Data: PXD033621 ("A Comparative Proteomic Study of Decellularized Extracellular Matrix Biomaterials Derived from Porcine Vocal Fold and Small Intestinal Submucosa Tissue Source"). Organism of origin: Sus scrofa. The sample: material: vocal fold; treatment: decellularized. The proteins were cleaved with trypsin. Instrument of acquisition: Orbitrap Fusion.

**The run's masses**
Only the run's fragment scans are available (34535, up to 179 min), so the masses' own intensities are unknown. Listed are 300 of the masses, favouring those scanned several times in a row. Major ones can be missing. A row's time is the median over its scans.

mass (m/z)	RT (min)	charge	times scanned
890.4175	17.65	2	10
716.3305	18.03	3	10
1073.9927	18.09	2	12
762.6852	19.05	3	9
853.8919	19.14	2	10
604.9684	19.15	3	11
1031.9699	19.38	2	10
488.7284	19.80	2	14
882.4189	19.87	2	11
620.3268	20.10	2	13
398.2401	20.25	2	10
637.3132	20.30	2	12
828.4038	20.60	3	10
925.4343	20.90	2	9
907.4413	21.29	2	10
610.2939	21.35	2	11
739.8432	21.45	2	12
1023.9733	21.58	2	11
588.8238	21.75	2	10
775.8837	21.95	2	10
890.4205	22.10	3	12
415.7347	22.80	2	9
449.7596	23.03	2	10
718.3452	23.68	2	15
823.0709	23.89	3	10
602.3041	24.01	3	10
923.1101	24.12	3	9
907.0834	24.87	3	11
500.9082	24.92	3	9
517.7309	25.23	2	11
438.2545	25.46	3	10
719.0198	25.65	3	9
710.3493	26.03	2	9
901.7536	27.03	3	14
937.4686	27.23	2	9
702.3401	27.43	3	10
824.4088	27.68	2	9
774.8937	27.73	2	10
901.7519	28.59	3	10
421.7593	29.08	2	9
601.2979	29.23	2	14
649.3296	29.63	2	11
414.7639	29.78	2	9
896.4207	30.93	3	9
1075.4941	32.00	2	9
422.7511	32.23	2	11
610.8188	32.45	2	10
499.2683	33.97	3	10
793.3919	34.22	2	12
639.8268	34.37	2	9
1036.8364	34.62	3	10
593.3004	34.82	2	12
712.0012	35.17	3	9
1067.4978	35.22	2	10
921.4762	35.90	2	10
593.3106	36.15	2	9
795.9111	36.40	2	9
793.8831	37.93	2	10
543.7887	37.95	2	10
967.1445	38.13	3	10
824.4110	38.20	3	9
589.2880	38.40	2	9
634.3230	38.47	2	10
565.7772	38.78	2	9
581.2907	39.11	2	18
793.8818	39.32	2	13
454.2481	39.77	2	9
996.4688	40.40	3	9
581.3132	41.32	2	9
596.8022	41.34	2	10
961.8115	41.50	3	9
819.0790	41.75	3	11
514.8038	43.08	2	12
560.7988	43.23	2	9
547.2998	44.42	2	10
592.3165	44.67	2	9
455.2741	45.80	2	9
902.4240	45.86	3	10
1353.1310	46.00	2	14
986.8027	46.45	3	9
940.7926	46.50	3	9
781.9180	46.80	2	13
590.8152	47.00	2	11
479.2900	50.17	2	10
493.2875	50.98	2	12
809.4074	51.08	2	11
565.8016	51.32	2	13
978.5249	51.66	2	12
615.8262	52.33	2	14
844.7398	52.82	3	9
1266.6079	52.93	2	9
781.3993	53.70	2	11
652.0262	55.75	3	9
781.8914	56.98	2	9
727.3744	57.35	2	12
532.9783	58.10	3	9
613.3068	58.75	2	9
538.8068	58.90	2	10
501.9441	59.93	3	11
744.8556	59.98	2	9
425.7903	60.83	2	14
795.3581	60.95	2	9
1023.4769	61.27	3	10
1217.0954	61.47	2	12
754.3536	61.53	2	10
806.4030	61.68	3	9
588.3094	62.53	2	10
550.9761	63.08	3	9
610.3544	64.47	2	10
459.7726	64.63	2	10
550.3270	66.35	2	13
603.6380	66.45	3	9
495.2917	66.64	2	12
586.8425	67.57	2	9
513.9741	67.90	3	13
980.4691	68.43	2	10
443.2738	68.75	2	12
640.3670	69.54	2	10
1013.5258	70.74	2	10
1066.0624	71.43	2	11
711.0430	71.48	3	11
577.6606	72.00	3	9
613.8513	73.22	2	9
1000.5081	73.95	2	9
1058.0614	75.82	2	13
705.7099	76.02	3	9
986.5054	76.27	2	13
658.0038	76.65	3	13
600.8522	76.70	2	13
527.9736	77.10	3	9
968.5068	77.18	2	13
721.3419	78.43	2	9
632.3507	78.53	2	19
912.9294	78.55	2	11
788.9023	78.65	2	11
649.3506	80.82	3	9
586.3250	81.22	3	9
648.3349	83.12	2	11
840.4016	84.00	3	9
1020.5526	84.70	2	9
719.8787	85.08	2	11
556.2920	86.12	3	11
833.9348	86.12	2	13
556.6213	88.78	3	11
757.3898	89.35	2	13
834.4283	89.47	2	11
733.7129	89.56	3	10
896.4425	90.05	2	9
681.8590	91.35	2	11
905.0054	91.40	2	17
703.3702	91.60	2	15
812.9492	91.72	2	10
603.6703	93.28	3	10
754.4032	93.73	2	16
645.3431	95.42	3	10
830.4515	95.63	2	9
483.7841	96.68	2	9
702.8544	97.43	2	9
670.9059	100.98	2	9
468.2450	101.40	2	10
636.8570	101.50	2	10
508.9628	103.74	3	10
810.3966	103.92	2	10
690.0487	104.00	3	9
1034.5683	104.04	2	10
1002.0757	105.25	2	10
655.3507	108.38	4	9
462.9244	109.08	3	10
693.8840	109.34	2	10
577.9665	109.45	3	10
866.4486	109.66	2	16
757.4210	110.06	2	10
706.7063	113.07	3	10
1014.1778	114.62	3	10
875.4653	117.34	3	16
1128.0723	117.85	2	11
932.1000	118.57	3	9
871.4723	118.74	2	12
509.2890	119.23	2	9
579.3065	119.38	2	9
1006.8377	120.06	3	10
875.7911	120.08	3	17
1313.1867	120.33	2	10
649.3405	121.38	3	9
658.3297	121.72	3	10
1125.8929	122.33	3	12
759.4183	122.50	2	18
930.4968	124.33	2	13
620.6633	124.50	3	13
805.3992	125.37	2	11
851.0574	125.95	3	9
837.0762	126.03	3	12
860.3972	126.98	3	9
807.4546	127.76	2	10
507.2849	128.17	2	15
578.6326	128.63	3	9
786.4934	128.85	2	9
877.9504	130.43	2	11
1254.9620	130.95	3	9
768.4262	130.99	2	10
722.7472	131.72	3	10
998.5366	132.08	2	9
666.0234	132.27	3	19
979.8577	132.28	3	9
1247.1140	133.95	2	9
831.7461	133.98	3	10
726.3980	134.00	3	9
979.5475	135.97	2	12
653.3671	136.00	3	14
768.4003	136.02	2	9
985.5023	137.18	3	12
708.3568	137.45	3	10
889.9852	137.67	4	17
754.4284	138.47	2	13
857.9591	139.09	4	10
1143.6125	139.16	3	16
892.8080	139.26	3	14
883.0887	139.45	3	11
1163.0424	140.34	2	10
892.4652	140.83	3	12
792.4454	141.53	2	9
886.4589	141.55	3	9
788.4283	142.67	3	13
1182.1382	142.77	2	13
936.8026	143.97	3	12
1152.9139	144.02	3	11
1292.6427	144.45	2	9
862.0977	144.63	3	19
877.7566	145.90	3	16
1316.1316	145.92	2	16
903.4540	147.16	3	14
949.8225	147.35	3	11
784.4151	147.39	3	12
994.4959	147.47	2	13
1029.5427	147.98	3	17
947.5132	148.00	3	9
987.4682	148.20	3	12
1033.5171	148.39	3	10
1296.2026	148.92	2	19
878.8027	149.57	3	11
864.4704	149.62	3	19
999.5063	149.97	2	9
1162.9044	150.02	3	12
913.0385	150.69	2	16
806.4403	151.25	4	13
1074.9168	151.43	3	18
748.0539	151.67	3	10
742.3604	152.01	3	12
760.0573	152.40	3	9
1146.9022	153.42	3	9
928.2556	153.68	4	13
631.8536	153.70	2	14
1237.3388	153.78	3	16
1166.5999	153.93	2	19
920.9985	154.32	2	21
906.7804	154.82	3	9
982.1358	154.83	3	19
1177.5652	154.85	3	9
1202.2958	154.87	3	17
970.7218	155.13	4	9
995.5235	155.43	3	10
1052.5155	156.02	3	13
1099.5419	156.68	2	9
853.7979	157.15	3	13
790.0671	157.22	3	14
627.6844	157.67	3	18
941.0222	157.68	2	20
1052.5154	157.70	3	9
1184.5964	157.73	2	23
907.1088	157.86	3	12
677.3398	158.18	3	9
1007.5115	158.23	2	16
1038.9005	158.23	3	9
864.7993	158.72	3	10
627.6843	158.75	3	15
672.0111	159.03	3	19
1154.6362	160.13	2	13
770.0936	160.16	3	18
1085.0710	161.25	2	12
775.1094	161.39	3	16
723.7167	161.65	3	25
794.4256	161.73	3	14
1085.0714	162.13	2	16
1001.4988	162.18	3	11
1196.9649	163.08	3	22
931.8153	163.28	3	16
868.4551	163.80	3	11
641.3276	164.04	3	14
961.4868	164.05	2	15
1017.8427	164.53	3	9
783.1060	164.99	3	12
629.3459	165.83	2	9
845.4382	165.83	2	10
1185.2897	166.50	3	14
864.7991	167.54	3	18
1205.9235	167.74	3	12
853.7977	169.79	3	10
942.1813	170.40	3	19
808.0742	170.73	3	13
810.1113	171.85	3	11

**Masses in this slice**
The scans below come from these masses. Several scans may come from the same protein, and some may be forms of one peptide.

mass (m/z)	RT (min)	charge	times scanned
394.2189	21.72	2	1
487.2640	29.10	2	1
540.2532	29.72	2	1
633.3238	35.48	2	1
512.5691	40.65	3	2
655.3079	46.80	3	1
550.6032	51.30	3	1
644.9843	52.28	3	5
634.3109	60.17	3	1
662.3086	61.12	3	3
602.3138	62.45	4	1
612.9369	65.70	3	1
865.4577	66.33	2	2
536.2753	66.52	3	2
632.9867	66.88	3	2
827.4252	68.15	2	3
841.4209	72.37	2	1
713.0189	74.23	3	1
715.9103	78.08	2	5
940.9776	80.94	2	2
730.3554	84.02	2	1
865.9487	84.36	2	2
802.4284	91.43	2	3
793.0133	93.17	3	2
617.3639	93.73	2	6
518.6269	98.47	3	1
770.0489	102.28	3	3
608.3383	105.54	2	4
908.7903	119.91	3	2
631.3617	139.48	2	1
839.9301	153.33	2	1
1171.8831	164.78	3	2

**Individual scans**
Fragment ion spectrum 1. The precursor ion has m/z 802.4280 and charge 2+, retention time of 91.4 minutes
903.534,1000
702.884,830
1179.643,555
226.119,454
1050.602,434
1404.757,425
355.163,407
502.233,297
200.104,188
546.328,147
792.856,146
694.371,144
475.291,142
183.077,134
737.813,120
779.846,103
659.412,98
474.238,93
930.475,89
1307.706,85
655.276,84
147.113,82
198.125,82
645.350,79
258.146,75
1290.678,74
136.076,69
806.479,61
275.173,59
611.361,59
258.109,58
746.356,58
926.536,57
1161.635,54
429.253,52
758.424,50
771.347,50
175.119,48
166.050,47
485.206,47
Peaks accounted for: y1+ at 147.113 | b2-NH3+ at 183.077 | int. QP-CO at 198.125 | b2+ at 200.104 | int. QP at 226.119 | int. QE at 258.109 | y2-NH3+ at 258.146 | y2+ at 275.173 | int. PQE at 355.163 | int. PFLA at 429.253 | y4+ at 475.291 | int. PQEF at 502.233 | y5+ at 546.328 | y11-H2O++ at 645.350 | y6+ at 659.412 | y12-NH3++ at 694.371 | y12++ at 702.884 | int. PQEFPF at 746.356 | y7+ at 806.479 | y8+ at 903.534 | y9+ at 1050.602 | y10-H2O+ at 1161.635 | y10+ at 1179.643 | y11-NH3+ at 1290.678 | y11+ at 1307.706 | y12+ at 1404.757
Putative IDs:
1) AQPQEFPFLASIQK (very strong, 99%)
Source protein: Azurocidin (AZU1, P80015)

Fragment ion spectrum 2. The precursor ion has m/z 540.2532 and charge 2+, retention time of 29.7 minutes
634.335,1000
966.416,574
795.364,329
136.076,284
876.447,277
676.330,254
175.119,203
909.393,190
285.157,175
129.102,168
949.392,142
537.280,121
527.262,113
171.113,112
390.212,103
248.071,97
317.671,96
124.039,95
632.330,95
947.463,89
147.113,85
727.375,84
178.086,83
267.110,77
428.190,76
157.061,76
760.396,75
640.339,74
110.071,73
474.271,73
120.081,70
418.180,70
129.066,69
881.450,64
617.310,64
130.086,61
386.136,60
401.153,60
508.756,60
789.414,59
Peaks accounted for: imm. F at 120.081 | b2+ at 171.113 | y1+ at 175.119 | b3+ at 285.157 | y5++ at 317.671 | y3+ at 390.212 | y4+ at 537.280 | y5-NH3+ at 617.310 | y5+ at 634.335 | y7+ at 909.393 | y8-NH3+ at 949.392 | y8+ at 966.416
Putative IDs:
1) IGNC(cm)PFSQR (very strong, 99%)
Source protein: Chloride intracellular channel protein (A0A8D0QEQ3)

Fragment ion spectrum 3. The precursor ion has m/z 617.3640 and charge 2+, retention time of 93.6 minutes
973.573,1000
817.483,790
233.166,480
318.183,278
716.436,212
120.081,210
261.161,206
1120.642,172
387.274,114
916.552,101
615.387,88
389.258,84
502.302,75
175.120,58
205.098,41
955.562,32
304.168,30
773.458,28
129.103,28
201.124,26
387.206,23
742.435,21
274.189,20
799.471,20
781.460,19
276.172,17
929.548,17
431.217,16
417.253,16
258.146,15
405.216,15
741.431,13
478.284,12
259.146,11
Peaks accounted for: imm. F at 120.081 | y1+ at 175.120 | int. VT at 201.124 | int. FG at 205.098 | a2+ at 233.166 | int. GVT at 258.146 | b2+ at 261.161 | y2+ at 274.189 | int. FGV at 304.168 | b3+ at 318.183 | y3+ at 387.274 | a4+ at 389.258 | int. FGVT at 405.216 | b4+ at 417.253 | int. TTLD at 431.217 | y9-H2O++ at 478.284 | y4+ at 502.302 | y5+ at 615.387 | y6+ at 716.436 | y7-H2O+ at 799.471 | y7+ at 817.483 | y8+ at 916.552 | y9-H2O+ at 955.562 | y9+ at 973.573 | y10+ at 1120.642
Putative IDs:
1) IFGVTTLDIVR (very strong, 99%)
Source protein: Malate dehydrogenase, mitochondrial (MDH2, P00346)

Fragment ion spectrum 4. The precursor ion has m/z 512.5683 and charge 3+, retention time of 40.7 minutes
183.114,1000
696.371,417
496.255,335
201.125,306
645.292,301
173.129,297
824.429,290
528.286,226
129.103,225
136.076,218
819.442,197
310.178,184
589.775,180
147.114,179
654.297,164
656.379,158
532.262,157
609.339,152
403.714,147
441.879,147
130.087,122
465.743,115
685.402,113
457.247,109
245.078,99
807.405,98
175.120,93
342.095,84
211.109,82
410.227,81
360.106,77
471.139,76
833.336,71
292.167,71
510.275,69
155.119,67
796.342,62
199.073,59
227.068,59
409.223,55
Peaks accounted for: y1-H2O+ at 129.103 | y1-NH3+ at 130.087 | imm. Y at 136.076 | y1+ at 147.114 | a2+ at 201.125 | b2-H2O+ at 211.109 | int. ED-H2O at 227.068 | int. ED at 245.078 | y2-H2O+ at 292.167 | y2+ at 310.178 | int. EDD-H2O at 342.095 | int. EDD at 360.106 | y6++ at 410.227 | y3+ at 457.247 | y7-H2O++ at 465.743 | y4-H2O+ at 510.275 | y4+ at 528.286 | y8++ at 532.262 | y9++ at 589.775 | y10-H2O++ at 645.292 | y10++ at 654.297 | y5+ at 656.379 | y6+ at 819.442
Putative IDs:
1) EVEDDEYKAFYK (very strong, 99%)
Source protein: Endoplasmin (HSP90B1, Q29092)

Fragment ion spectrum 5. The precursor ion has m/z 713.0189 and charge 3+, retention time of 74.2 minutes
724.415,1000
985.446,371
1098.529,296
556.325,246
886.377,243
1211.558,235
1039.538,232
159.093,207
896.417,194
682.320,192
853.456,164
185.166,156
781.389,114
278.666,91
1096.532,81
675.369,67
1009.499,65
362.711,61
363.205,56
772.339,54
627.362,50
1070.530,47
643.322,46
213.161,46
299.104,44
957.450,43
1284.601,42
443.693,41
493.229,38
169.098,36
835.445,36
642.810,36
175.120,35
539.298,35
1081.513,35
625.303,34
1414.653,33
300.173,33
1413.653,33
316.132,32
Peaks accounted for: imm. W at 159.093 | int. PA at 169.098 | y1+ at 175.120 | y5++ at 278.666 | int. LW at 300.173 | int. WE at 316.132 | y7++ at 362.711 | b8++ at 443.693 | b9++ at 493.229 | y5-NH3+ at 539.298 | y5+ at 556.325 | y6+ at 627.362 | b11++ at 642.810 | y7+ at 724.415 | b7+ at 772.339 | y8-H2O+ at 835.445 | y8+ at 853.456 | b8+ at 886.377 | a9+ at 957.450 | b9+ at 985.446 | y9+ at 1039.538 | b10-NH3+ at 1081.513 | b10+ at 1098.529 | b11+ at 1284.601 | b12+ at 1413.653 | b12+ isotope at 1414.653
Putative IDs:
1) DVTHSTMNVLWEPAPGQVR (very strong, 99%)
Source protein: Collagen alpha-1(XII) chain (COL12A1, A0A8D1QHX8)
Likely co-fragmented peptide: LVDSLDVGFDTSR [z=2] - b2+ at 213.161 | y5+ at 625.303 | y6+ at 682.320 | y7+ at 781.389 | y8+ at 896.417 | y9+ at 1009.499 | y10+ at 1096.532 | y11+ at 1211.558

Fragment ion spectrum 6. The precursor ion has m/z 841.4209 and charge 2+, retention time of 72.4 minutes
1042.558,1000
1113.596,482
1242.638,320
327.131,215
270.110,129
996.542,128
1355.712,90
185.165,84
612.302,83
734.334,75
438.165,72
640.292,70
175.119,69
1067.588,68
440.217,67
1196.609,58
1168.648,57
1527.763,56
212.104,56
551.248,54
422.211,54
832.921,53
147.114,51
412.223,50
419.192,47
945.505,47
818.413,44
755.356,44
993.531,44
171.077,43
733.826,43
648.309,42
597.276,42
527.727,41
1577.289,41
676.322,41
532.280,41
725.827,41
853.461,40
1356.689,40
Peaks accounted for: y1+ at 175.119 | b3+ at 212.104 | int. PGD at 270.110 | b4+ at 327.131 | a5+ at 412.223 | y3+ at 419.192 | b5+ at 440.217 | y4+ at 532.280 | b6-H2O+ at 551.248 | a7+ at 612.302 | b7+ at 640.292 | precursor-NH3++ at 832.921 | y8+ at 945.505 | y9+ at 1042.558 | y10+ at 1113.596 | y11+ at 1242.638 | y12+ at 1355.712 | y14+ at 1527.763
Putative IDs:
1) GPGDLEAPSNLVIS(fo)ER (strong, 85%)
Source protein: Collagen alpha-1(XII) chain (COL12A1, A0A8D1QHX8)

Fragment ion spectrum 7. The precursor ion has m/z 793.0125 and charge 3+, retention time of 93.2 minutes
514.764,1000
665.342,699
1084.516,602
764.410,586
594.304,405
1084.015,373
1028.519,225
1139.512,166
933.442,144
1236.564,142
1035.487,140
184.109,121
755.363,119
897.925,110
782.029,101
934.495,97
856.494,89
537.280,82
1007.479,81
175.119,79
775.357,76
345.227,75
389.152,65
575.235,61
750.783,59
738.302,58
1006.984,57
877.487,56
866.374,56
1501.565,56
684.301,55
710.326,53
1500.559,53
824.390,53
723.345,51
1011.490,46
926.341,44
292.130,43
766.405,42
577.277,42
Peaks accounted for: y1+ at 175.119 | b4+ at 389.152 | y4+ at 537.280 | b5+ at 575.235 | y5-NH3+ at 577.277 | y5+ at 594.304 | y6+ at 665.342 | b6+ at 738.302 | y7+ at 764.410 | y8+ at 877.487 | b13+ at 1500.559 | b13+ isotope at 1501.565
Putative IDs:
1) AGMEWYQTC(cm)SNNGLVAGFQSR (very strong, 99%)
Source protein: Dermatopontin (DPT, P45846)

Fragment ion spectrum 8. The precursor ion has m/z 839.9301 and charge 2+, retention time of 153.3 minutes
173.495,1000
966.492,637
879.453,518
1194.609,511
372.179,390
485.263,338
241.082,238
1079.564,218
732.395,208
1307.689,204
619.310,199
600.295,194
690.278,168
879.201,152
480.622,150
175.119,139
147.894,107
Peaks accounted for: y1+ at 175.119 | b2-H2O+ at 241.082 | b3+ at 372.179 | b4+ at 485.263 | b5+ at 600.295 | y5+ at 619.310 | y6+ at 732.395 | y7+ at 879.453 | y8+ at 966.492 | y9+ at 1079.564 | y10+ at 1194.609 | y11+ at 1307.689
Putative IDs:
1) (ac)-SEILDLSFLSEVER (very strong, 99%)
Source protein: Synaptotagmin-like protein 4 (A0A8D0NA17)

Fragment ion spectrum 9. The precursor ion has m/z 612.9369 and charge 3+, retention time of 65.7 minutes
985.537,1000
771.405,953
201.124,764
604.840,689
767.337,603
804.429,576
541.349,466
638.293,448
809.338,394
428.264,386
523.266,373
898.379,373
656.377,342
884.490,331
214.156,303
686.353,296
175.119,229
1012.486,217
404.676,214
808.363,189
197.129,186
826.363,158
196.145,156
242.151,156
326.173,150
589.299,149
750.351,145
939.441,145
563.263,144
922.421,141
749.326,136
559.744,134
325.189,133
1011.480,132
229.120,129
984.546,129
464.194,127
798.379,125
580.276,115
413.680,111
Peaks accounted for: y1+ at 175.119 | b7-H2O++ at 404.676 | b7++ at 413.680 | b4-NH3+ at 464.194 | y4+ at 523.266 | b5-NH3+ at 563.263 | y5+ at 638.293 | y6-H2O+ at 749.326 | y6+ at 767.337 | b7+ at 826.363 | y7+ at 898.379 | b8-NH3+ at 922.421 | b8+ at 939.441
Putative IDs:
1) QQSHVMDIMEDSFNR (very strong, 99%)
Source protein: Clusterin (CLU, Q29549)

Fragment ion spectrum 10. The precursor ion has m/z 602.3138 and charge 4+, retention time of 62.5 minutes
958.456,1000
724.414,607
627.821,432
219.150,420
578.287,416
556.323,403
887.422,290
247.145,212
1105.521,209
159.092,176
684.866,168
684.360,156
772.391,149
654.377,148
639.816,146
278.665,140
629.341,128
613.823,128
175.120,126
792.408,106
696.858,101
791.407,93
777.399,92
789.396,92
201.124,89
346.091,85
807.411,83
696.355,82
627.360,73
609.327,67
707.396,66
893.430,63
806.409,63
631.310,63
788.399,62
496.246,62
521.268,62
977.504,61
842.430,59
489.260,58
Compared with scan 5, this peptide measures about 269.19 Da heavier. The peaks in common include scan 5's y1+, y5+, y5++, y6+ and y7+. Moved by the same mass, divided by the ion's charge: that scan's b8++ to 578.287 (b10++ here), b9++ to 627.821 (b11++ here), b11++ to 777.399 (b13++ here).
Peaks accounted for: imm. W at 159.092 | y1+ at 175.120 | int. VT at 201.124 | y5++ at 278.665 | b9++ at 521.268 | y5+ at 556.323 | b10++ at 578.287 | y6+ at 627.360 | b11++ at 627.821 | b12++ at 684.360 | b12++ isotope at 684.866 | y7+ at 724.414 | b13++ at 777.399 | b7-NH3+ at 792.408
Putative IDs:
1) LRDVTHSTMNVLWEPAPGQVR (strong, 90%)
Source protein: Collagen alpha-1(XII) chain (COL12A1, A0A8D1QHX8)

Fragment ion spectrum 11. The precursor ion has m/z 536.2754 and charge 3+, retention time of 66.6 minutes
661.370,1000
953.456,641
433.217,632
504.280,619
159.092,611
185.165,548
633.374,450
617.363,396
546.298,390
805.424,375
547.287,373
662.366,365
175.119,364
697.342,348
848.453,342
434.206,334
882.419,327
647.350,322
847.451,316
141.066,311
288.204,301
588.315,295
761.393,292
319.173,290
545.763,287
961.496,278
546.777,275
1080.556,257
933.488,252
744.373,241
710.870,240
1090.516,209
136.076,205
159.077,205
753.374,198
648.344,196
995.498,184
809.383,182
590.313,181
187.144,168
Peaks accounted for: imm. Y at 136.076 | y1+ at 175.119 | a2+ at 185.165 | y9++ at 545.763 | y5+ at 590.313 | y12++ at 697.342 | y6+ at 753.374 | y7+ at 882.419 | y8+ at 953.456 | y9+ at 1090.516
Putative IDs:
1) LVGVFHAEYGMLNR isolated at M+1 (strong, 90%)
Source protein: NIPSNAP domain-containing protein (LOC100154081, A0A8D0JZF6)

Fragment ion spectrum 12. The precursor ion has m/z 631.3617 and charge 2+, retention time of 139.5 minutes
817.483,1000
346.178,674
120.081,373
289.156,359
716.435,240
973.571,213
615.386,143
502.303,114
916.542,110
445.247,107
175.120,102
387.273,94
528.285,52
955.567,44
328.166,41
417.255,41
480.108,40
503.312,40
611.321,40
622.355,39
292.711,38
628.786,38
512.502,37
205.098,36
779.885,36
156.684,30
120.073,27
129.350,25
Against scan 3, the neutral mass is about 28.00 Da heavier. Shared peaks include scan 3's y1+, y3+, y4+, y5+, y6+, y7+, y8+ and y9+. Moved by the same mass: that scan's b2+ to 289.156, b3+ to 346.178, b4+ to 445.247.
Peaks accounted for: imm. F at 120.081 | y1+ at 175.120 | int. FG at 205.098 | b2+ at 289.156 | b3-H2O+ at 328.166 | b3+ at 346.178 | y3+ at 387.273 | a4+ at 417.255 | b4+ at 445.247 | y4+ at 502.303 | b5-H2O+ at 528.285 | y5+ at 615.386 | precursor-H2O++ at 622.355 | y6+ at 716.435 | y7+ at 817.483 | y8+ at 916.542 | y9-H2O+ at 955.567 | y9+ at 973.571
Putative IDs:
1) (fo)-IFGVTTLDIVR (strong, 85%)
Source protein: Malate dehydrogenase, mitochondrial (MDH2, P00346)

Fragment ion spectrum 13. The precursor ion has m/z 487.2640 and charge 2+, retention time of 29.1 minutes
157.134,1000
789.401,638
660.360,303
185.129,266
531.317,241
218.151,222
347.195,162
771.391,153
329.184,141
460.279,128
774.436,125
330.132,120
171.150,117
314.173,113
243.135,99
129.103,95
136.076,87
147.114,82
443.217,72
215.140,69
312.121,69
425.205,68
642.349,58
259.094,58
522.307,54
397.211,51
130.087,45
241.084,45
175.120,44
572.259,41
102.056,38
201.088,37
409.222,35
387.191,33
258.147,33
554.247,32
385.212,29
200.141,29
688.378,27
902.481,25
Peaks accounted for: imm. E at 102.056 | y1-H2O+ at 129.103 | y1-NH3+ at 130.087 | y1+ at 147.114 | a2+ at 157.134 | b2+ at 185.129 | y2-H2O+ at 200.141 | int. EA at 201.088 | int. LE-CO at 215.140 | y2+ at 218.151 | int. EE-H2O at 241.084 | int. LE at 243.135 | int. EE at 259.094 | int. EEA-H2O at 312.121 | b3+ at 314.173 | y3-H2O+ at 329.184 | int. EEA at 330.132 | y3+ at 347.195 | int. ALEA at 385.212 | b4-H2O+ at 425.205 | b4+ at 443.217 | y4+ at 460.279 | y5+ at 531.317 | y6-H2O+ at 642.349 | y6+ at 660.360 | y7-H2O+ at 771.391 | y7+ at 789.401 | y8+ at 902.481
Putative IDs:
1) ALEEALEAK (very strong, 99%)
Source protein: Myosin-11 (A0A480PTG0)

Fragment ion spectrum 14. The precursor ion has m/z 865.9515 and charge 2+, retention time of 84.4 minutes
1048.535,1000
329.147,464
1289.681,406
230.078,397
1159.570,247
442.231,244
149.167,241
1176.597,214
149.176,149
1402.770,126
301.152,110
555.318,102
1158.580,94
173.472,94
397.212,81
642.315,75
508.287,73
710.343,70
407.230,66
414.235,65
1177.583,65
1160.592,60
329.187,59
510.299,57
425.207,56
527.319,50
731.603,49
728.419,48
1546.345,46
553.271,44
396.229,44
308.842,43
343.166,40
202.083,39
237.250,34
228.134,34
Peaks accounted for: a2+ at 202.083 | b2+ at 230.078 | a3+ at 301.152 | b3+ at 329.147 | int. LQS at 329.187 | y3+ at 407.230 | a4+ at 414.235 | b4-NH3+ at 425.207 | b4+ at 442.231 | a5+ at 527.319 | b5+ at 555.318 | int. PLQSDT at 642.315 | y6+ at 710.343 | y9+ at 1048.535 | y10-H2O+ at 1158.580 | y10-NH3+ at 1159.570 | y10+ at 1176.597 | y11+ at 1289.681 | y12+ at 1402.770
Putative IDs:
1) NN(deam)VILQPLQSDTPYK (moderate, 80%)
2) N(deam)NVILQPLQSDTPYK (very weak, 20%)
The fragments leave the site open.
Source protein: Collagen alpha-1(XII) chain (COL12A1, A0A8D1QHX8)

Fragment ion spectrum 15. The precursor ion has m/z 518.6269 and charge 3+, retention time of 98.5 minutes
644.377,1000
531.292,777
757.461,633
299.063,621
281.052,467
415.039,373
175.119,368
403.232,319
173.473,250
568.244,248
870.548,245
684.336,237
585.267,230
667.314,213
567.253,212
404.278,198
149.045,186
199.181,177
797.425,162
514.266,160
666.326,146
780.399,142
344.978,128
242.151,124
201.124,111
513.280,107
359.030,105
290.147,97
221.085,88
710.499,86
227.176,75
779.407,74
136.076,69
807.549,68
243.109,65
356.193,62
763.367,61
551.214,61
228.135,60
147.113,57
Peaks accounted for: y1+ at 175.119 | int. LL-CO at 199.181 | int. LL at 227.176 | int. NL at 228.135 | int. LQ at 242.151 | b2+ at 243.109 | y2+ at 290.147 | b3+ at 356.193 | y3+ at 403.232 | y4-H2O+ at 513.280 | y4-NH3+ at 514.266 | y4+ at 531.292 | b5-H2O+ at 567.253 | b5-NH3+ at 568.244 | b5+ at 585.267 | y5+ at 644.377 | b6-H2O+ at 666.326 | b6-NH3+ at 667.314 | b6+ at 684.336 | y6+ at 757.461 | b7-H2O+ at 779.407 | b7-NH3+ at 780.399 | b7+ at 797.425 | y7+ at 870.548
Putative IDs:
1) QNLNDVLLLQLDR (very strong, 99%)
Source protein: Azurocidin (AZU1, P80015)

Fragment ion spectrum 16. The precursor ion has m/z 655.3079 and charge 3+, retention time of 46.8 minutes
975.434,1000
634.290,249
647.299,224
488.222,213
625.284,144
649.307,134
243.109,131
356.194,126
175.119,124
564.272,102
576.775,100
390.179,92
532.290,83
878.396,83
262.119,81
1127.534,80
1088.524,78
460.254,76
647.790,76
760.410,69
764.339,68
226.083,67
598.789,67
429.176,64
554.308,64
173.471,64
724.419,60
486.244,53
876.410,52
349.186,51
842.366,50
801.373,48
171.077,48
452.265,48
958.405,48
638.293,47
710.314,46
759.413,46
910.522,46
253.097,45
Peaks accounted for: y1+ at 175.119 | int. NQ at 243.109 | b2+ at 262.119 | y3+ at 349.186 | int. LNQ at 356.194 | b3+ at 390.179 | y4+ at 486.244 | y8++ at 488.222 | y5+ at 649.307 | y6+ at 764.339 | b7+ at 876.410 | y8-NH3+ at 958.405 | y8+ at 975.434 | y9+ at 1088.524
Putative IDs:
1) FNQMLNQIPNDYHSSR (very strong, 99%)
Source protein: Collagen alpha-1(XII) chain (COL12A1, A0A8D1QHX8)

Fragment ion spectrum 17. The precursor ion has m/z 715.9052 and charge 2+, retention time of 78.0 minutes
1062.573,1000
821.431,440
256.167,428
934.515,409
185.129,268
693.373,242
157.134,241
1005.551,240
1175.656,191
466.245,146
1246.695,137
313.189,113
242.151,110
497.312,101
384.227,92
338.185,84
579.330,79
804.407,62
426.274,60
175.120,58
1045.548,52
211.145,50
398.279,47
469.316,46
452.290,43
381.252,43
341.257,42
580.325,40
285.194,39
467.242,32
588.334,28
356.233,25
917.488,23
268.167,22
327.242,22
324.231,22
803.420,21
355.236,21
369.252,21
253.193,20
Peaks accounted for: a2+ at 157.134 | y1+ at 175.120 | b2+ at 185.129 | int. LQ at 242.151 | b3+ at 256.167 | int. ALQ at 313.189 | y2+ at 338.185 | a4+ at 341.257 | int. LALG at 355.236 | b4+ at 369.252 | a5+ at 398.279 | b5+ at 426.274 | y3+ at 466.245 | a6+ at 469.316 | b6+ at 497.312 | y4+ at 579.330 | y10++ at 588.334 | y5+ at 693.373 | y6-NH3+ at 804.407 | y6+ at 821.431 | y7-NH3+ at 917.488 | y7+ at 934.515 | y8+ at 1005.551 | y9-NH3+ at 1045.548 | y9+ at 1062.573 | y10+ at 1175.656 | y11+ at 1246.695
Putative IDs:
1) ALALGALQNIQYR (strong, 90%)
Source protein: Collagen alpha-1(XII) chain (COL12A1, A0A8D1QHX8)

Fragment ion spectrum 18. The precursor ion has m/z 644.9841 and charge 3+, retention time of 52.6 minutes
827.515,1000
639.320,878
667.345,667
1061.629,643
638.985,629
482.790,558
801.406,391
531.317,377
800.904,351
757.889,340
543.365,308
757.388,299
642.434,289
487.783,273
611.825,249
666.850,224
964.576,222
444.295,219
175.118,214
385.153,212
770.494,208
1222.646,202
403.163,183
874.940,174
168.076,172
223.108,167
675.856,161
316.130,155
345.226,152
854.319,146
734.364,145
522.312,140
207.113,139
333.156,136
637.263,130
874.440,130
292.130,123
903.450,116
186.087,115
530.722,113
Peaks accounted for: b2-H2O+ at 168.076 | y1+ at 175.118 | b2+ at 186.087 | int. YQ at 292.130 | b3-NH3+ at 316.130 | b3+ at 333.156 | y3+ at 345.226 | b4-NH3+ at 403.163 | y4+ at 444.295 | y9++ at 482.790 | y10++ at 531.317 | y5+ at 543.365 | y11++ at 611.825 | b11-H2O++ at 637.263 | precursor-H2O+++ at 638.985 | precursor-H2O+++ isotope at 639.320 | y6+ at 642.434 | y12-NH3++ at 667.345 | y12++ at 675.856 | y13++ at 757.388 | y13++ isotope at 757.889 | y7+ at 770.494 | y14++ at 800.904 | y14++ isotope at 801.406 | y8+ at 827.515 | b7-H2O+ at 854.319 | y15++ at 874.440 | y15++ isotope at 874.940 | y9+ at 964.576 | y10+ at 1061.629 | y11+ at 1222.646
Putative IDs:
1) QGFSYQC(cm)PHGQVVVAVR (very strong, 99%)
Source protein: Dermatopontin (DPT, P45846)

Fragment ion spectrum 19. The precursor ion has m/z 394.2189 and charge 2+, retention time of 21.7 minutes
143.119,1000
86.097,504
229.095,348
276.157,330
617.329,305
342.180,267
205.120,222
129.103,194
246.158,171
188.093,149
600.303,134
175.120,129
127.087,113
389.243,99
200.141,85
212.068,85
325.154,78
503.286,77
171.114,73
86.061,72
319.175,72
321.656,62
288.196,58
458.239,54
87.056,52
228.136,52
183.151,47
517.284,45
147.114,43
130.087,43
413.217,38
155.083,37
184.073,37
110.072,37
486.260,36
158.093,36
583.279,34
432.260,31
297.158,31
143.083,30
Peaks accounted for: imm. L/I at 86.097 | imm. N at 87.056 | y1-H2O+ at 129.103 | y1-NH3+ at 130.087 | a2+ at 143.119 | y1+ at 147.114 | b2+ at 171.114 | int. NL-CO at 200.141 | int. NL at 228.136 | int. NN at 229.095 | y2+ at 276.157 | int. NNL at 342.180 | y3+ at 389.243 | y4-NH3+ at 486.260 | y4+ at 503.286 | y5-NH3+ at 600.303 | y5+ at 617.329
Putative IDs:
1) IGNNLEK (strong, 85%)

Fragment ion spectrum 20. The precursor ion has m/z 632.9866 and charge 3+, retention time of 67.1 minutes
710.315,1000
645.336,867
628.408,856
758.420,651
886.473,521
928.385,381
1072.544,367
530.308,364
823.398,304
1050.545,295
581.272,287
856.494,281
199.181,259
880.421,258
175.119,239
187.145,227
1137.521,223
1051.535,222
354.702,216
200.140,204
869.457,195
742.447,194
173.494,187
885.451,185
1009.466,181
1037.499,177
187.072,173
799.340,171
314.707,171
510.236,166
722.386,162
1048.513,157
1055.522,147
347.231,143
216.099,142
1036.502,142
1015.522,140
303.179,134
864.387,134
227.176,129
Peaks accounted for: a2+ at 199.181 | b2+ at 227.176 | y6++ at 314.707 | y3+ at 347.231 | y6+ at 628.408 | y7+ at 742.447 | b6+ at 799.340 | y8+ at 856.494 | b7-CH4SO+ at 864.387 | b7+ at 928.385
Putative IDs:
1) ILYM(ox)M(ox)DEINNPALTVK (strong, 90%)
Source protein: Cytochrome c oxidase subunit 2 (MT-CO2, P50667)

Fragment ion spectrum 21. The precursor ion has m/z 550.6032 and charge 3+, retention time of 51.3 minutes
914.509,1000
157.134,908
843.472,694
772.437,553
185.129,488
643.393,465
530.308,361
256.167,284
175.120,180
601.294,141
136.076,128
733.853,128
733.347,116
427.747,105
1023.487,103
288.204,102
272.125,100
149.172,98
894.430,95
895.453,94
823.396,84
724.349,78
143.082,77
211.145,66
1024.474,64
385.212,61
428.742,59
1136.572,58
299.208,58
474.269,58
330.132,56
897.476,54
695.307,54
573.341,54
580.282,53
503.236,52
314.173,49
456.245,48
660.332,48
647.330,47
Relative to scan 13, this peptide measures about 676.27 Da heavier. Shared peaks include scan 13's b2+ and b3+. Moved by the same mass: scan 13's y1+ to 823.396 (y6+ here), y2+ to 894.430 (y7+ here), y3+ to 1023.487 (y8+ here), y4+ to 1136.572 (y9+ here).
Peaks accounted for: a2+ at 157.134 | y1+ at 175.120 | b2+ at 185.129 | b3+ at 314.173 | int. EEA at 330.132 | int. ALEA at 385.212 | y8-H2O++ at 503.236 | y4+ at 580.282 | y5+ at 695.307 | y12-H2O++ at 724.349 | y12++ at 733.347 | y12++ isotope at 733.853 | y6+ at 823.396 | y7+ at 894.430 | y8+ at 1023.487 | y9+ at 1136.572
Putative IDs:
1) ALEEALEAKDEFER (very strong, 99%)
Source protein: a variant or close relative of Myosin-11 (A0A480PTG0)
Likely co-fragmented peptide: ALAAELNQLR [z=2] - b3+ at 256.167 | y2+ at 288.204 | b5+ at 456.245 | y4+ at 530.308 | y5+ at 643.393 | y6+ at 772.437 | y7+ at 843.472 | y8+ at 914.509

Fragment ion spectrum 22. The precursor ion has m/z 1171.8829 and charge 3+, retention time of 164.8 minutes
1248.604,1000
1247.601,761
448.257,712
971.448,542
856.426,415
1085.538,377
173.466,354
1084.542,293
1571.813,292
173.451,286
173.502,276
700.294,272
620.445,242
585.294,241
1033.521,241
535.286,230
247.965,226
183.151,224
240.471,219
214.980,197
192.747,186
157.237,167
Peaks accounted for: y4+ at 448.257 | y5+ at 535.286 | b5+ at 585.294 | y8+ at 856.426 | y9+ at 971.448 | y10+ at 1084.542 | y10+ isotope at 1085.538 | y11+ at 1247.601 | y11+ isotope at 1248.604
Putative IDs:
1) IEDNLITFVC(cm)ETATSSC(cm)PLIYLDGYTSPGFK (weak, 60%)
Source protein: Collagen alpha-1(XII) chain (COL12A1, A0A8D1QHX8), if the peptide is right

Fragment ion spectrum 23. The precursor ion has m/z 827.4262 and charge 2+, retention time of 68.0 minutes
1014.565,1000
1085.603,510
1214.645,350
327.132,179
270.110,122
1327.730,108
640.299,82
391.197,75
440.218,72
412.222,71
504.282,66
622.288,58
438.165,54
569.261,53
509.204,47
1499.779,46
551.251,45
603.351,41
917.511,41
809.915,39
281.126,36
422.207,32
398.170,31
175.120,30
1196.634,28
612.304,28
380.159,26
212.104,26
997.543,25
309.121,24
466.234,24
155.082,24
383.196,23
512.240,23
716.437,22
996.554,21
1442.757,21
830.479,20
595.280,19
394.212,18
Against scan 6, the neutral mass is about 27.99 Da lighter. Recurring here: scan 6's b3+, b4+, b5+, b7+ and y1+. Shifted by that mass: that scan's y3+ to 391.197, y4+ to 504.282, y8+ to 917.511, y9+ to 1014.565, y10+ to 1085.603.
Peaks accounted for: b2+ at 155.082 | y1+ at 175.120 | b3+ at 212.104 | int. PGD at 270.110 | b4-H2O+ at 309.121 | b4+ at 327.132 | int. PGDL at 383.196 | y3+ at 391.197 | a5+ at 412.222 | b5-H2O+ at 422.207 | b5+ at 440.218 | y4+ at 504.282 | int. PGDLE at 512.240 | b6-H2O+ at 551.251 | b6+ at 569.261 | y5+ at 603.351 | a7+ at 612.304 | b7-H2O+ at 622.288 | b7+ at 640.299 | y6+ at 716.437 | y7+ at 830.479 | y8+ at 917.511 | y9-H2O+ at 996.554 | y9-NH3+ at 997.543 | y9+ at 1014.565 | y10+ at 1085.603 | y11-H2O+ at 1196.634 | y11+ at 1214.645 | y12+ at 1327.730 | y13+ at 1442.757 | y14+ at 1499.779
Putative IDs:
1) GPGDLEAPSNLVISER (very strong, 99%)
Source protein: Collagen alpha-1(XII) chain (COL12A1, A0A8D1QHX8)

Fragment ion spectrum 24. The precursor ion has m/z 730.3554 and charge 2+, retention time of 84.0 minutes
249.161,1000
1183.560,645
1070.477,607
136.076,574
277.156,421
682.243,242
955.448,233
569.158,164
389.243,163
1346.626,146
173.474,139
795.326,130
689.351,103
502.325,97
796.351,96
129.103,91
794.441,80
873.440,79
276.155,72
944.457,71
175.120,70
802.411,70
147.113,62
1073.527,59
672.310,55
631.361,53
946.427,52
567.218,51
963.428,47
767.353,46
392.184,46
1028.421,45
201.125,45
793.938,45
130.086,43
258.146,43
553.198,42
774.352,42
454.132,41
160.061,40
Peaks accounted for: y1-H2O+ at 129.103 | y1-NH3+ at 130.086 | imm. Y at 136.076 | y1+ at 147.113 | a2+ at 249.161 | y2-H2O+ at 258.146 | y2+ at 276.155 | b2+ at 277.156 | y3+ at 389.243 | int. YID at 392.184 | int. C(cm)YE at 454.132 | y4+ at 502.325 | int. YIDC(cm) at 553.198 | int. C(cm)YEI at 567.218 | int. DC(cm)YE at 569.158 | y6+ at 794.441 | y7+ at 955.448 | y8+ at 1070.477 | y9+ at 1183.560 | y10+ at 1346.626
Putative IDs:
1) IYIDC(cm)YEIIEK (very strong, 99%)
Source protein: Collagen alpha-1(XII) chain (COL12A1, A0A8D1QHX8)

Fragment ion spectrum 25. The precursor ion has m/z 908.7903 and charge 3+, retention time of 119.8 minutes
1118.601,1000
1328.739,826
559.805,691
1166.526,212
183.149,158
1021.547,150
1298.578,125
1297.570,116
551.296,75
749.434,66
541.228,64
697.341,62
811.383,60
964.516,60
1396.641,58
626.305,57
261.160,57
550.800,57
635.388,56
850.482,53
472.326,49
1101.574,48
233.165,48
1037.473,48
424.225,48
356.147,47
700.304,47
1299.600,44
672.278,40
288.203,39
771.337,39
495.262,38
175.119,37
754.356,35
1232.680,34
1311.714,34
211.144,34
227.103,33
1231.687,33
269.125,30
Peaks accounted for: y1+ at 175.119 | int. PI-CO at 183.149 | int. PI at 211.144 | int. PE at 227.103 | a2+ at 233.165 | b2+ at 261.160 | int. PGN at 269.125 | y2+ at 288.203 | int. PEE at 356.147 | b3+ at 424.225 | y4+ at 472.326 | b4+ at 495.262 | y10-H2O++ at 550.800 | y10-NH3++ at 551.296 | y10++ at 559.805 | b5+ at 626.305 | y5+ at 635.388 | b6+ at 697.341 | y6+ at 749.434 | b7+ at 754.356 | b8+ at 811.383 | y7+ at 850.482 | y8+ at 964.516 | y9+ at 1021.547 | b10+ at 1037.473 | y10-NH3+ at 1101.574 | y10+ at 1118.601 | b11+ at 1166.526 | y11+ at 1231.687 | y11+ isotope at 1232.680 | b12+ at 1297.570 | b12+ isotope at 1298.578 | y12-NH3+ at 1311.714 | y12+ at 1328.739 | b13+ at 1396.641
Putative IDs:
1) LFYAMAGGPEEMVPIPGNTNYAILR (very strong, 99%)
Source protein: Collagen alpha-1(XII) chain (COL12A1, A0A8D1QHX8)

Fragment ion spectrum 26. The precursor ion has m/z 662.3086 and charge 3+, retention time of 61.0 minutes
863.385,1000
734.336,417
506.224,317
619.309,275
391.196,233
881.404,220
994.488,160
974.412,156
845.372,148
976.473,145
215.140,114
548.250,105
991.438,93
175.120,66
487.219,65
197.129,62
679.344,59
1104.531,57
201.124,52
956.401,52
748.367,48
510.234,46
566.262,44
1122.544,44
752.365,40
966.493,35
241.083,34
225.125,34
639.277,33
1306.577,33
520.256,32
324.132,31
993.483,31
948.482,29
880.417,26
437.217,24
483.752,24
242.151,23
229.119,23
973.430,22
Peaks accounted for: y1+ at 175.120 | int. IS at 201.124 | a2+ at 215.140 | b2-H2O+ at 225.125 | int. DL at 229.119 | int. LQ at 242.151 | int. EGH at 324.132 | y3+ at 391.196 | int. LEGH at 437.217 | y8-H2O++ at 487.219 | y4+ at 506.224 | b5-H2O+ at 548.250 | b5+ at 566.262 | y5+ at 619.309 | b6+ at 679.344 | y6+ at 734.336 | b7-H2O+ at 748.367 | y7-H2O+ at 845.372 | y7+ at 863.385 | b8+ at 881.404 | a9+ at 966.493 | y8-H2O+ at 973.430 | y8-NH3+ at 974.412 | b9-H2O+ at 976.473 | y8+ at 991.438 | b9+ at 994.488 | y9+ at 1104.531 | b10+ at 1122.544 | y11+ at 1306.577
Putative IDs:
1) ELEGHISDLQEDLDSER (very strong, 99%)
Source protein: Myosin-11 (A0A480PTG0)

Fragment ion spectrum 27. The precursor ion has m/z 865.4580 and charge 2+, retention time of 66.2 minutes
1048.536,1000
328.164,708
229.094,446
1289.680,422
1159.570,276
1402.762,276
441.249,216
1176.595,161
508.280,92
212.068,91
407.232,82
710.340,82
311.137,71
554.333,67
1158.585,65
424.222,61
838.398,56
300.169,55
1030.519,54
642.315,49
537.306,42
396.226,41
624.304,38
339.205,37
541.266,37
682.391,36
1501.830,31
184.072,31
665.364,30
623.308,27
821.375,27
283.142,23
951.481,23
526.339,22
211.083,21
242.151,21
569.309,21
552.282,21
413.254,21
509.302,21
Peaks accounted for: b2-H2O+ at 211.083 | b2-NH3+ at 212.068 | b2+ at 229.094 | int. LQ at 242.151 | a3+ at 300.169 | b3-NH3+ at 311.137 | b3+ at 328.164 | int. LQP at 339.205 | y3+ at 407.232 | a4+ at 413.254 | b4-NH3+ at 424.222 | b4+ at 441.249 | y4+ at 508.280 | a5+ at 526.339 | b5-NH3+ at 537.306 | int. PLQSD at 541.266 | b5+ at 554.333 | y5+ at 623.308 | int. PLQSDT at 642.315 | b6-NH3+ at 665.364 | b6+ at 682.391 | y6+ at 710.340 | y7-NH3+ at 821.375 | y7+ at 838.398 | y8+ at 951.481 | y9-H2O+ at 1030.519 | y9+ at 1048.536 | y10-H2O+ at 1158.585 | y10-NH3+ at 1159.570 | y10+ at 1176.595 | y11+ at 1289.680 | y12+ at 1402.762 | y13+ at 1501.830
Putative IDs:
1) NNVILQPLQSDTPYK (very strong, 99%)
Source protein: Collagen alpha-1(XII) chain (COL12A1, A0A8D1QHX8)

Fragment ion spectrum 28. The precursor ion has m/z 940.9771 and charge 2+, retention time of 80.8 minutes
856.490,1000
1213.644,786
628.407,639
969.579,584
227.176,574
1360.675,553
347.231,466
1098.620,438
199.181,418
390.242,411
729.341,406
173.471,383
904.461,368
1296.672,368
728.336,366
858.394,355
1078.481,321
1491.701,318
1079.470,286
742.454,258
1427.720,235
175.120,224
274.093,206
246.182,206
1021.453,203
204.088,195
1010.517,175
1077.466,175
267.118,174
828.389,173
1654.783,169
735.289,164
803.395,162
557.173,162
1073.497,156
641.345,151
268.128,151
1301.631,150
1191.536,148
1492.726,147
Relative to scan 20, the neutral mass is about 16.00 Da lighter. Recurring here: that scan's b2+, y3+, y6+, y7+ and y8+.
Peaks accounted for: a2+ at 199.181 | b2+ at 227.176 | y2+ at 246.182 | y3+ at 347.231 | b3+ at 390.242 | int. YMM(ox)D at 557.173 | y6+ at 628.407 | y7+ at 742.454 | y8+ at 856.490 | y9+ at 969.579 | y10+ at 1098.620 | y11+ at 1213.644 | y12+ at 1360.675 | y13-CH4SO+ at 1427.720 | y13+ at 1491.701 | y14+ at 1654.783
Putative IDs:
1) ILYMM(ox)DEINNPALTVK (very strong, 98%)
Source protein: Cytochrome c oxidase subunit 2 (MT-CO2, P50667)

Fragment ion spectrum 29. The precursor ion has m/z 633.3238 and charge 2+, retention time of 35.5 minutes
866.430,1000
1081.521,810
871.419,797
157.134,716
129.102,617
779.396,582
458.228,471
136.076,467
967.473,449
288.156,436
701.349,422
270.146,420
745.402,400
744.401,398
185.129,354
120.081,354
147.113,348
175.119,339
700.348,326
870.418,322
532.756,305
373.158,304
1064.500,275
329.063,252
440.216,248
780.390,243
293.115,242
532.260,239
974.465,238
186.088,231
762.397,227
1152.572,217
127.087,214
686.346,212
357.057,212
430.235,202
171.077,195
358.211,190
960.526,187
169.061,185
Peaks accounted for: imm. F at 120.081 | y1-H2O+ at 129.102 | y1+ at 147.113 | a2+ at 157.134 | b2+ at 185.129 | y9-H2O++ at 532.260 | y9-NH3++ at 532.756 | y6+ at 779.396 | y7+ at 866.430 | y8+ at 967.473 | y9-NH3+ at 1064.500 | y9+ at 1081.521 | y10+ at 1152.572
Putative IDs:
1) LANTSFNEIEK (very strong, 99%)
Source protein: ADP-ribosylation factor GTPase-activating protein 3 (A0A8D1ZB02)

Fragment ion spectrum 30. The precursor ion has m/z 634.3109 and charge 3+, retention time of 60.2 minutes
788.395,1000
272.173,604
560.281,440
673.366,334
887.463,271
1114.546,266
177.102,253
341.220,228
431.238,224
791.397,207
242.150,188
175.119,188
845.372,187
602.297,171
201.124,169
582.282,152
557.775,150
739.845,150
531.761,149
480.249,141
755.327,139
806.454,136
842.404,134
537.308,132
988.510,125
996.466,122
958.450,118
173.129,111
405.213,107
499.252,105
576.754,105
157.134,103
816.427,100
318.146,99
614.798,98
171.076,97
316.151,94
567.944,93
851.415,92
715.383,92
Peaks accounted for: int. TV-CO at 173.129 | y1+ at 175.119 | int. TV at 201.124 | b2+ at 242.150 | int. TVD at 316.151 | y3+ at 431.238 | b4+ at 499.252 | y4+ at 560.281 | y5+ at 673.366 | y6+ at 788.395 | y7+ at 887.463 | y8+ at 988.510 | b9-H2O+ at 996.466
Putative IDs:
1) LQQELDDATVDLEQQR (very strong, 99%)
Source protein: a variant or close relative of Myosin-11 (A0A480PTG0)

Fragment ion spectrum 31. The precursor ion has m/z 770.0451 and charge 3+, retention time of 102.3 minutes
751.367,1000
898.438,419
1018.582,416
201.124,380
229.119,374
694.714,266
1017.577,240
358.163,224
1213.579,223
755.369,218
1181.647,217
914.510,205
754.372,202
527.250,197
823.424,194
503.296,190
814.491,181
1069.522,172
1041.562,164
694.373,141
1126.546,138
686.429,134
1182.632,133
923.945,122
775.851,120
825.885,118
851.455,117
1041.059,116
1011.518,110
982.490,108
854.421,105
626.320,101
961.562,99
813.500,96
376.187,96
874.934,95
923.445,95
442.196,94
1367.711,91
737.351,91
Peaks accounted for: a2+ at 201.124 | b2+ at 229.119 | y6++ at 376.187 | int. PNTE at 442.196 | int. PTVND at 527.250 | int. PTVNDV at 626.320 | b7-H2O+ at 737.351 | y6+ at 751.367 | b7+ at 755.369 | b8+ at 854.421 | y7+ at 898.438 | b9+ at 982.490 | y8+ at 1011.518 | y9+ at 1126.546 | y10+ at 1213.579
Putative IDs:
1) VEPTVNDVQLSDLFPNTEYK (strong, 90%)
Source protein: Collagen alpha-1(XII) chain (COL12A1, A0A8D1QHX8)

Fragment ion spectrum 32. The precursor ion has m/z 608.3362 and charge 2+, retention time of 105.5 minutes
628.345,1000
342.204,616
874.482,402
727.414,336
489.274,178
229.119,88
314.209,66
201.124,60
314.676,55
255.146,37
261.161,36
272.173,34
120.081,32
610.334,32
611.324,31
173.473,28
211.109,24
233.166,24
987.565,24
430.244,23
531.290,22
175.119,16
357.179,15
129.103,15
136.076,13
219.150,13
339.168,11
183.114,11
Peaks accounted for: imm. F at 120.081 | y1+ at 175.119 | a2+ at 201.124 | b2-H2O+ at 211.109 | b2+ at 229.119 | int. LF-CO at 233.166 | y2-NH3+ at 255.146 | int. LF at 261.161 | y2+ at 272.173 | a3+ at 314.209 | y6++ at 314.676 | b3+ at 342.204 | int. PTSA at 357.179 | y4+ at 430.244 | b4+ at 489.274 | y5+ at 531.290 | y6-H2O+ at 610.334 | y6-NH3+ at 611.324 | y6+ at 628.345 | y7+ at 727.414 | y8+ at 874.482 | y9+ at 987.565
Putative IDs:
1) (fo)-SILFVPTSAPR (strong, 90%)
Source protein: Endoplasmin (HSP90B1, Q29092)

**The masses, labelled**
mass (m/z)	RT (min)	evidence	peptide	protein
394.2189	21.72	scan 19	IGNNLEK	-
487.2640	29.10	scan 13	ALEEALEAK	Myosin-11 (A0A480PTG0)
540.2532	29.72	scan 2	IGNC(cm)PFSQR	Chloride intracellular channel protein (A0A8D0QEQ3)
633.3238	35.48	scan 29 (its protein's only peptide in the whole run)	LANTSFNEIEK	ADP-ribosylation factor GTPase-activating protein 3 (A0A8D1ZB02) (rests on one peptide)
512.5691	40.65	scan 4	EVEDDEYKAFYK	HSP90B1
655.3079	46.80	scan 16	FNQMLNQIPNDYHSSR	COL12A1
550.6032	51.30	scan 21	ALEEALEAKDEFER	a variant or close relative of Myosin-11 (A0A480PTG0)
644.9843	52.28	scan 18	QGFSYQC(cm)PHGQVVVAVR	DPT
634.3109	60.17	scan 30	LQQELDDATVDLEQQR	a variant or close relative of Myosin-11 (A0A480PTG0)
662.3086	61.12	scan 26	ELEGHISDLQEDLDSER	Myosin-11 (A0A480PTG0)
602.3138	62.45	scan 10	LRDVTHSTMNVLWEPAPGQVR	COL12A1
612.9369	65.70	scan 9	QQSHVMDIMEDSFNR	CLU
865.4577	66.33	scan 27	NNVILQPLQSDTPYK	COL12A1
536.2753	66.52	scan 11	LVGVFHAEYGMLNR isolated at M+1	NIPSNAP domain-containing protein (A0A8D0JZF6)
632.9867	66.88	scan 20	ILYM(ox)M(ox)DEINNPALTVK	MT-CO2
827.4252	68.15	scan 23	GPGDLEAPSNLVISER	COL12A1
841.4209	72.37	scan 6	GPGDLEAPSNLVIS(fo)ER	COL12A1
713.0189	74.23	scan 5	DVTHSTMNVLWEPAPGQVR	COL12A1
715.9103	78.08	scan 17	ALALGALQNIQYR	COL12A1
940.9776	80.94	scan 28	ILYMM(ox)DEINNPALTVK	MT-CO2
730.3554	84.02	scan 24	IYIDC(cm)YEIIEK	COL12A1
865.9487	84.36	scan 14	NN(deam)VILQPLQSDTPYK (site uncertain)	COL12A1
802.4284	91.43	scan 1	AQPQEFPFLASIQK	AZU1
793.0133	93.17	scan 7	AGMEWYQTC(cm)SNNGLVAGFQSR	DPT
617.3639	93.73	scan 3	IFGVTTLDIVR	MDH2
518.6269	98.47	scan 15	QNLNDVLLLQLDR	AZU1
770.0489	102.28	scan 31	VEPTVNDVQLSDLFPNTEYK	COL12A1
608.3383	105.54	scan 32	(fo)-SILFVPTSAPR	HSP90B1
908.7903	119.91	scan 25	LFYAMAGGPEEMVPIPGNTNYAILR	COL12A1
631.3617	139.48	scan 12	(fo)-IFGVTTLDIVR	MDH2
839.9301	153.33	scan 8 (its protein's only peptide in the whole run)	(ac)-SEILDLSFLSEVER	Synaptotagmin-like protein 4 (A0A8D0NA17) (rests on one peptide)
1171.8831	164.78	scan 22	IEDNLITFVC(cm)ETATSSC(cm)PLIYLDGYTSPGFK (uncertain)	COL12A1, if the peptide is right

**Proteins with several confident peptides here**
- Scans 1 and 15: 2 peptides of Azurocidin (AZU1, P80015). These scans cover residues 33-46 and 110-122 of its 246 residues.
- Scans 4 and 32: 2 peptides of Endoplasmin (HSP90B1, Q29092). These scans cover residues 349-360 and 385-395 of its 804 residues.
- Scans 5, 6, 10, 14, 16, 17, 23, 24, 25, 27 and 31: 9 peptides of Collagen alpha-1(XII) chain (COL12A1, A0A8D1QHX8). These scans cover residues 1382-1397, 1524-1543, 1575-1595, 1879-1903, 2080-2094, 2387-2399, 2664-2674 and 2925-2940 of its 3065 residues. Scan 22 may belong here too.
- Scans 7 and 18: 2 peptides of Dermatopontin (DPT, P45846). These scans cover residues 26-42 and 80-100 of its 183 residues.
- Scans 13, 21, 26 and 30: 4 peptides of Myosin-11 (A0A480PTG0) or of its close relatives.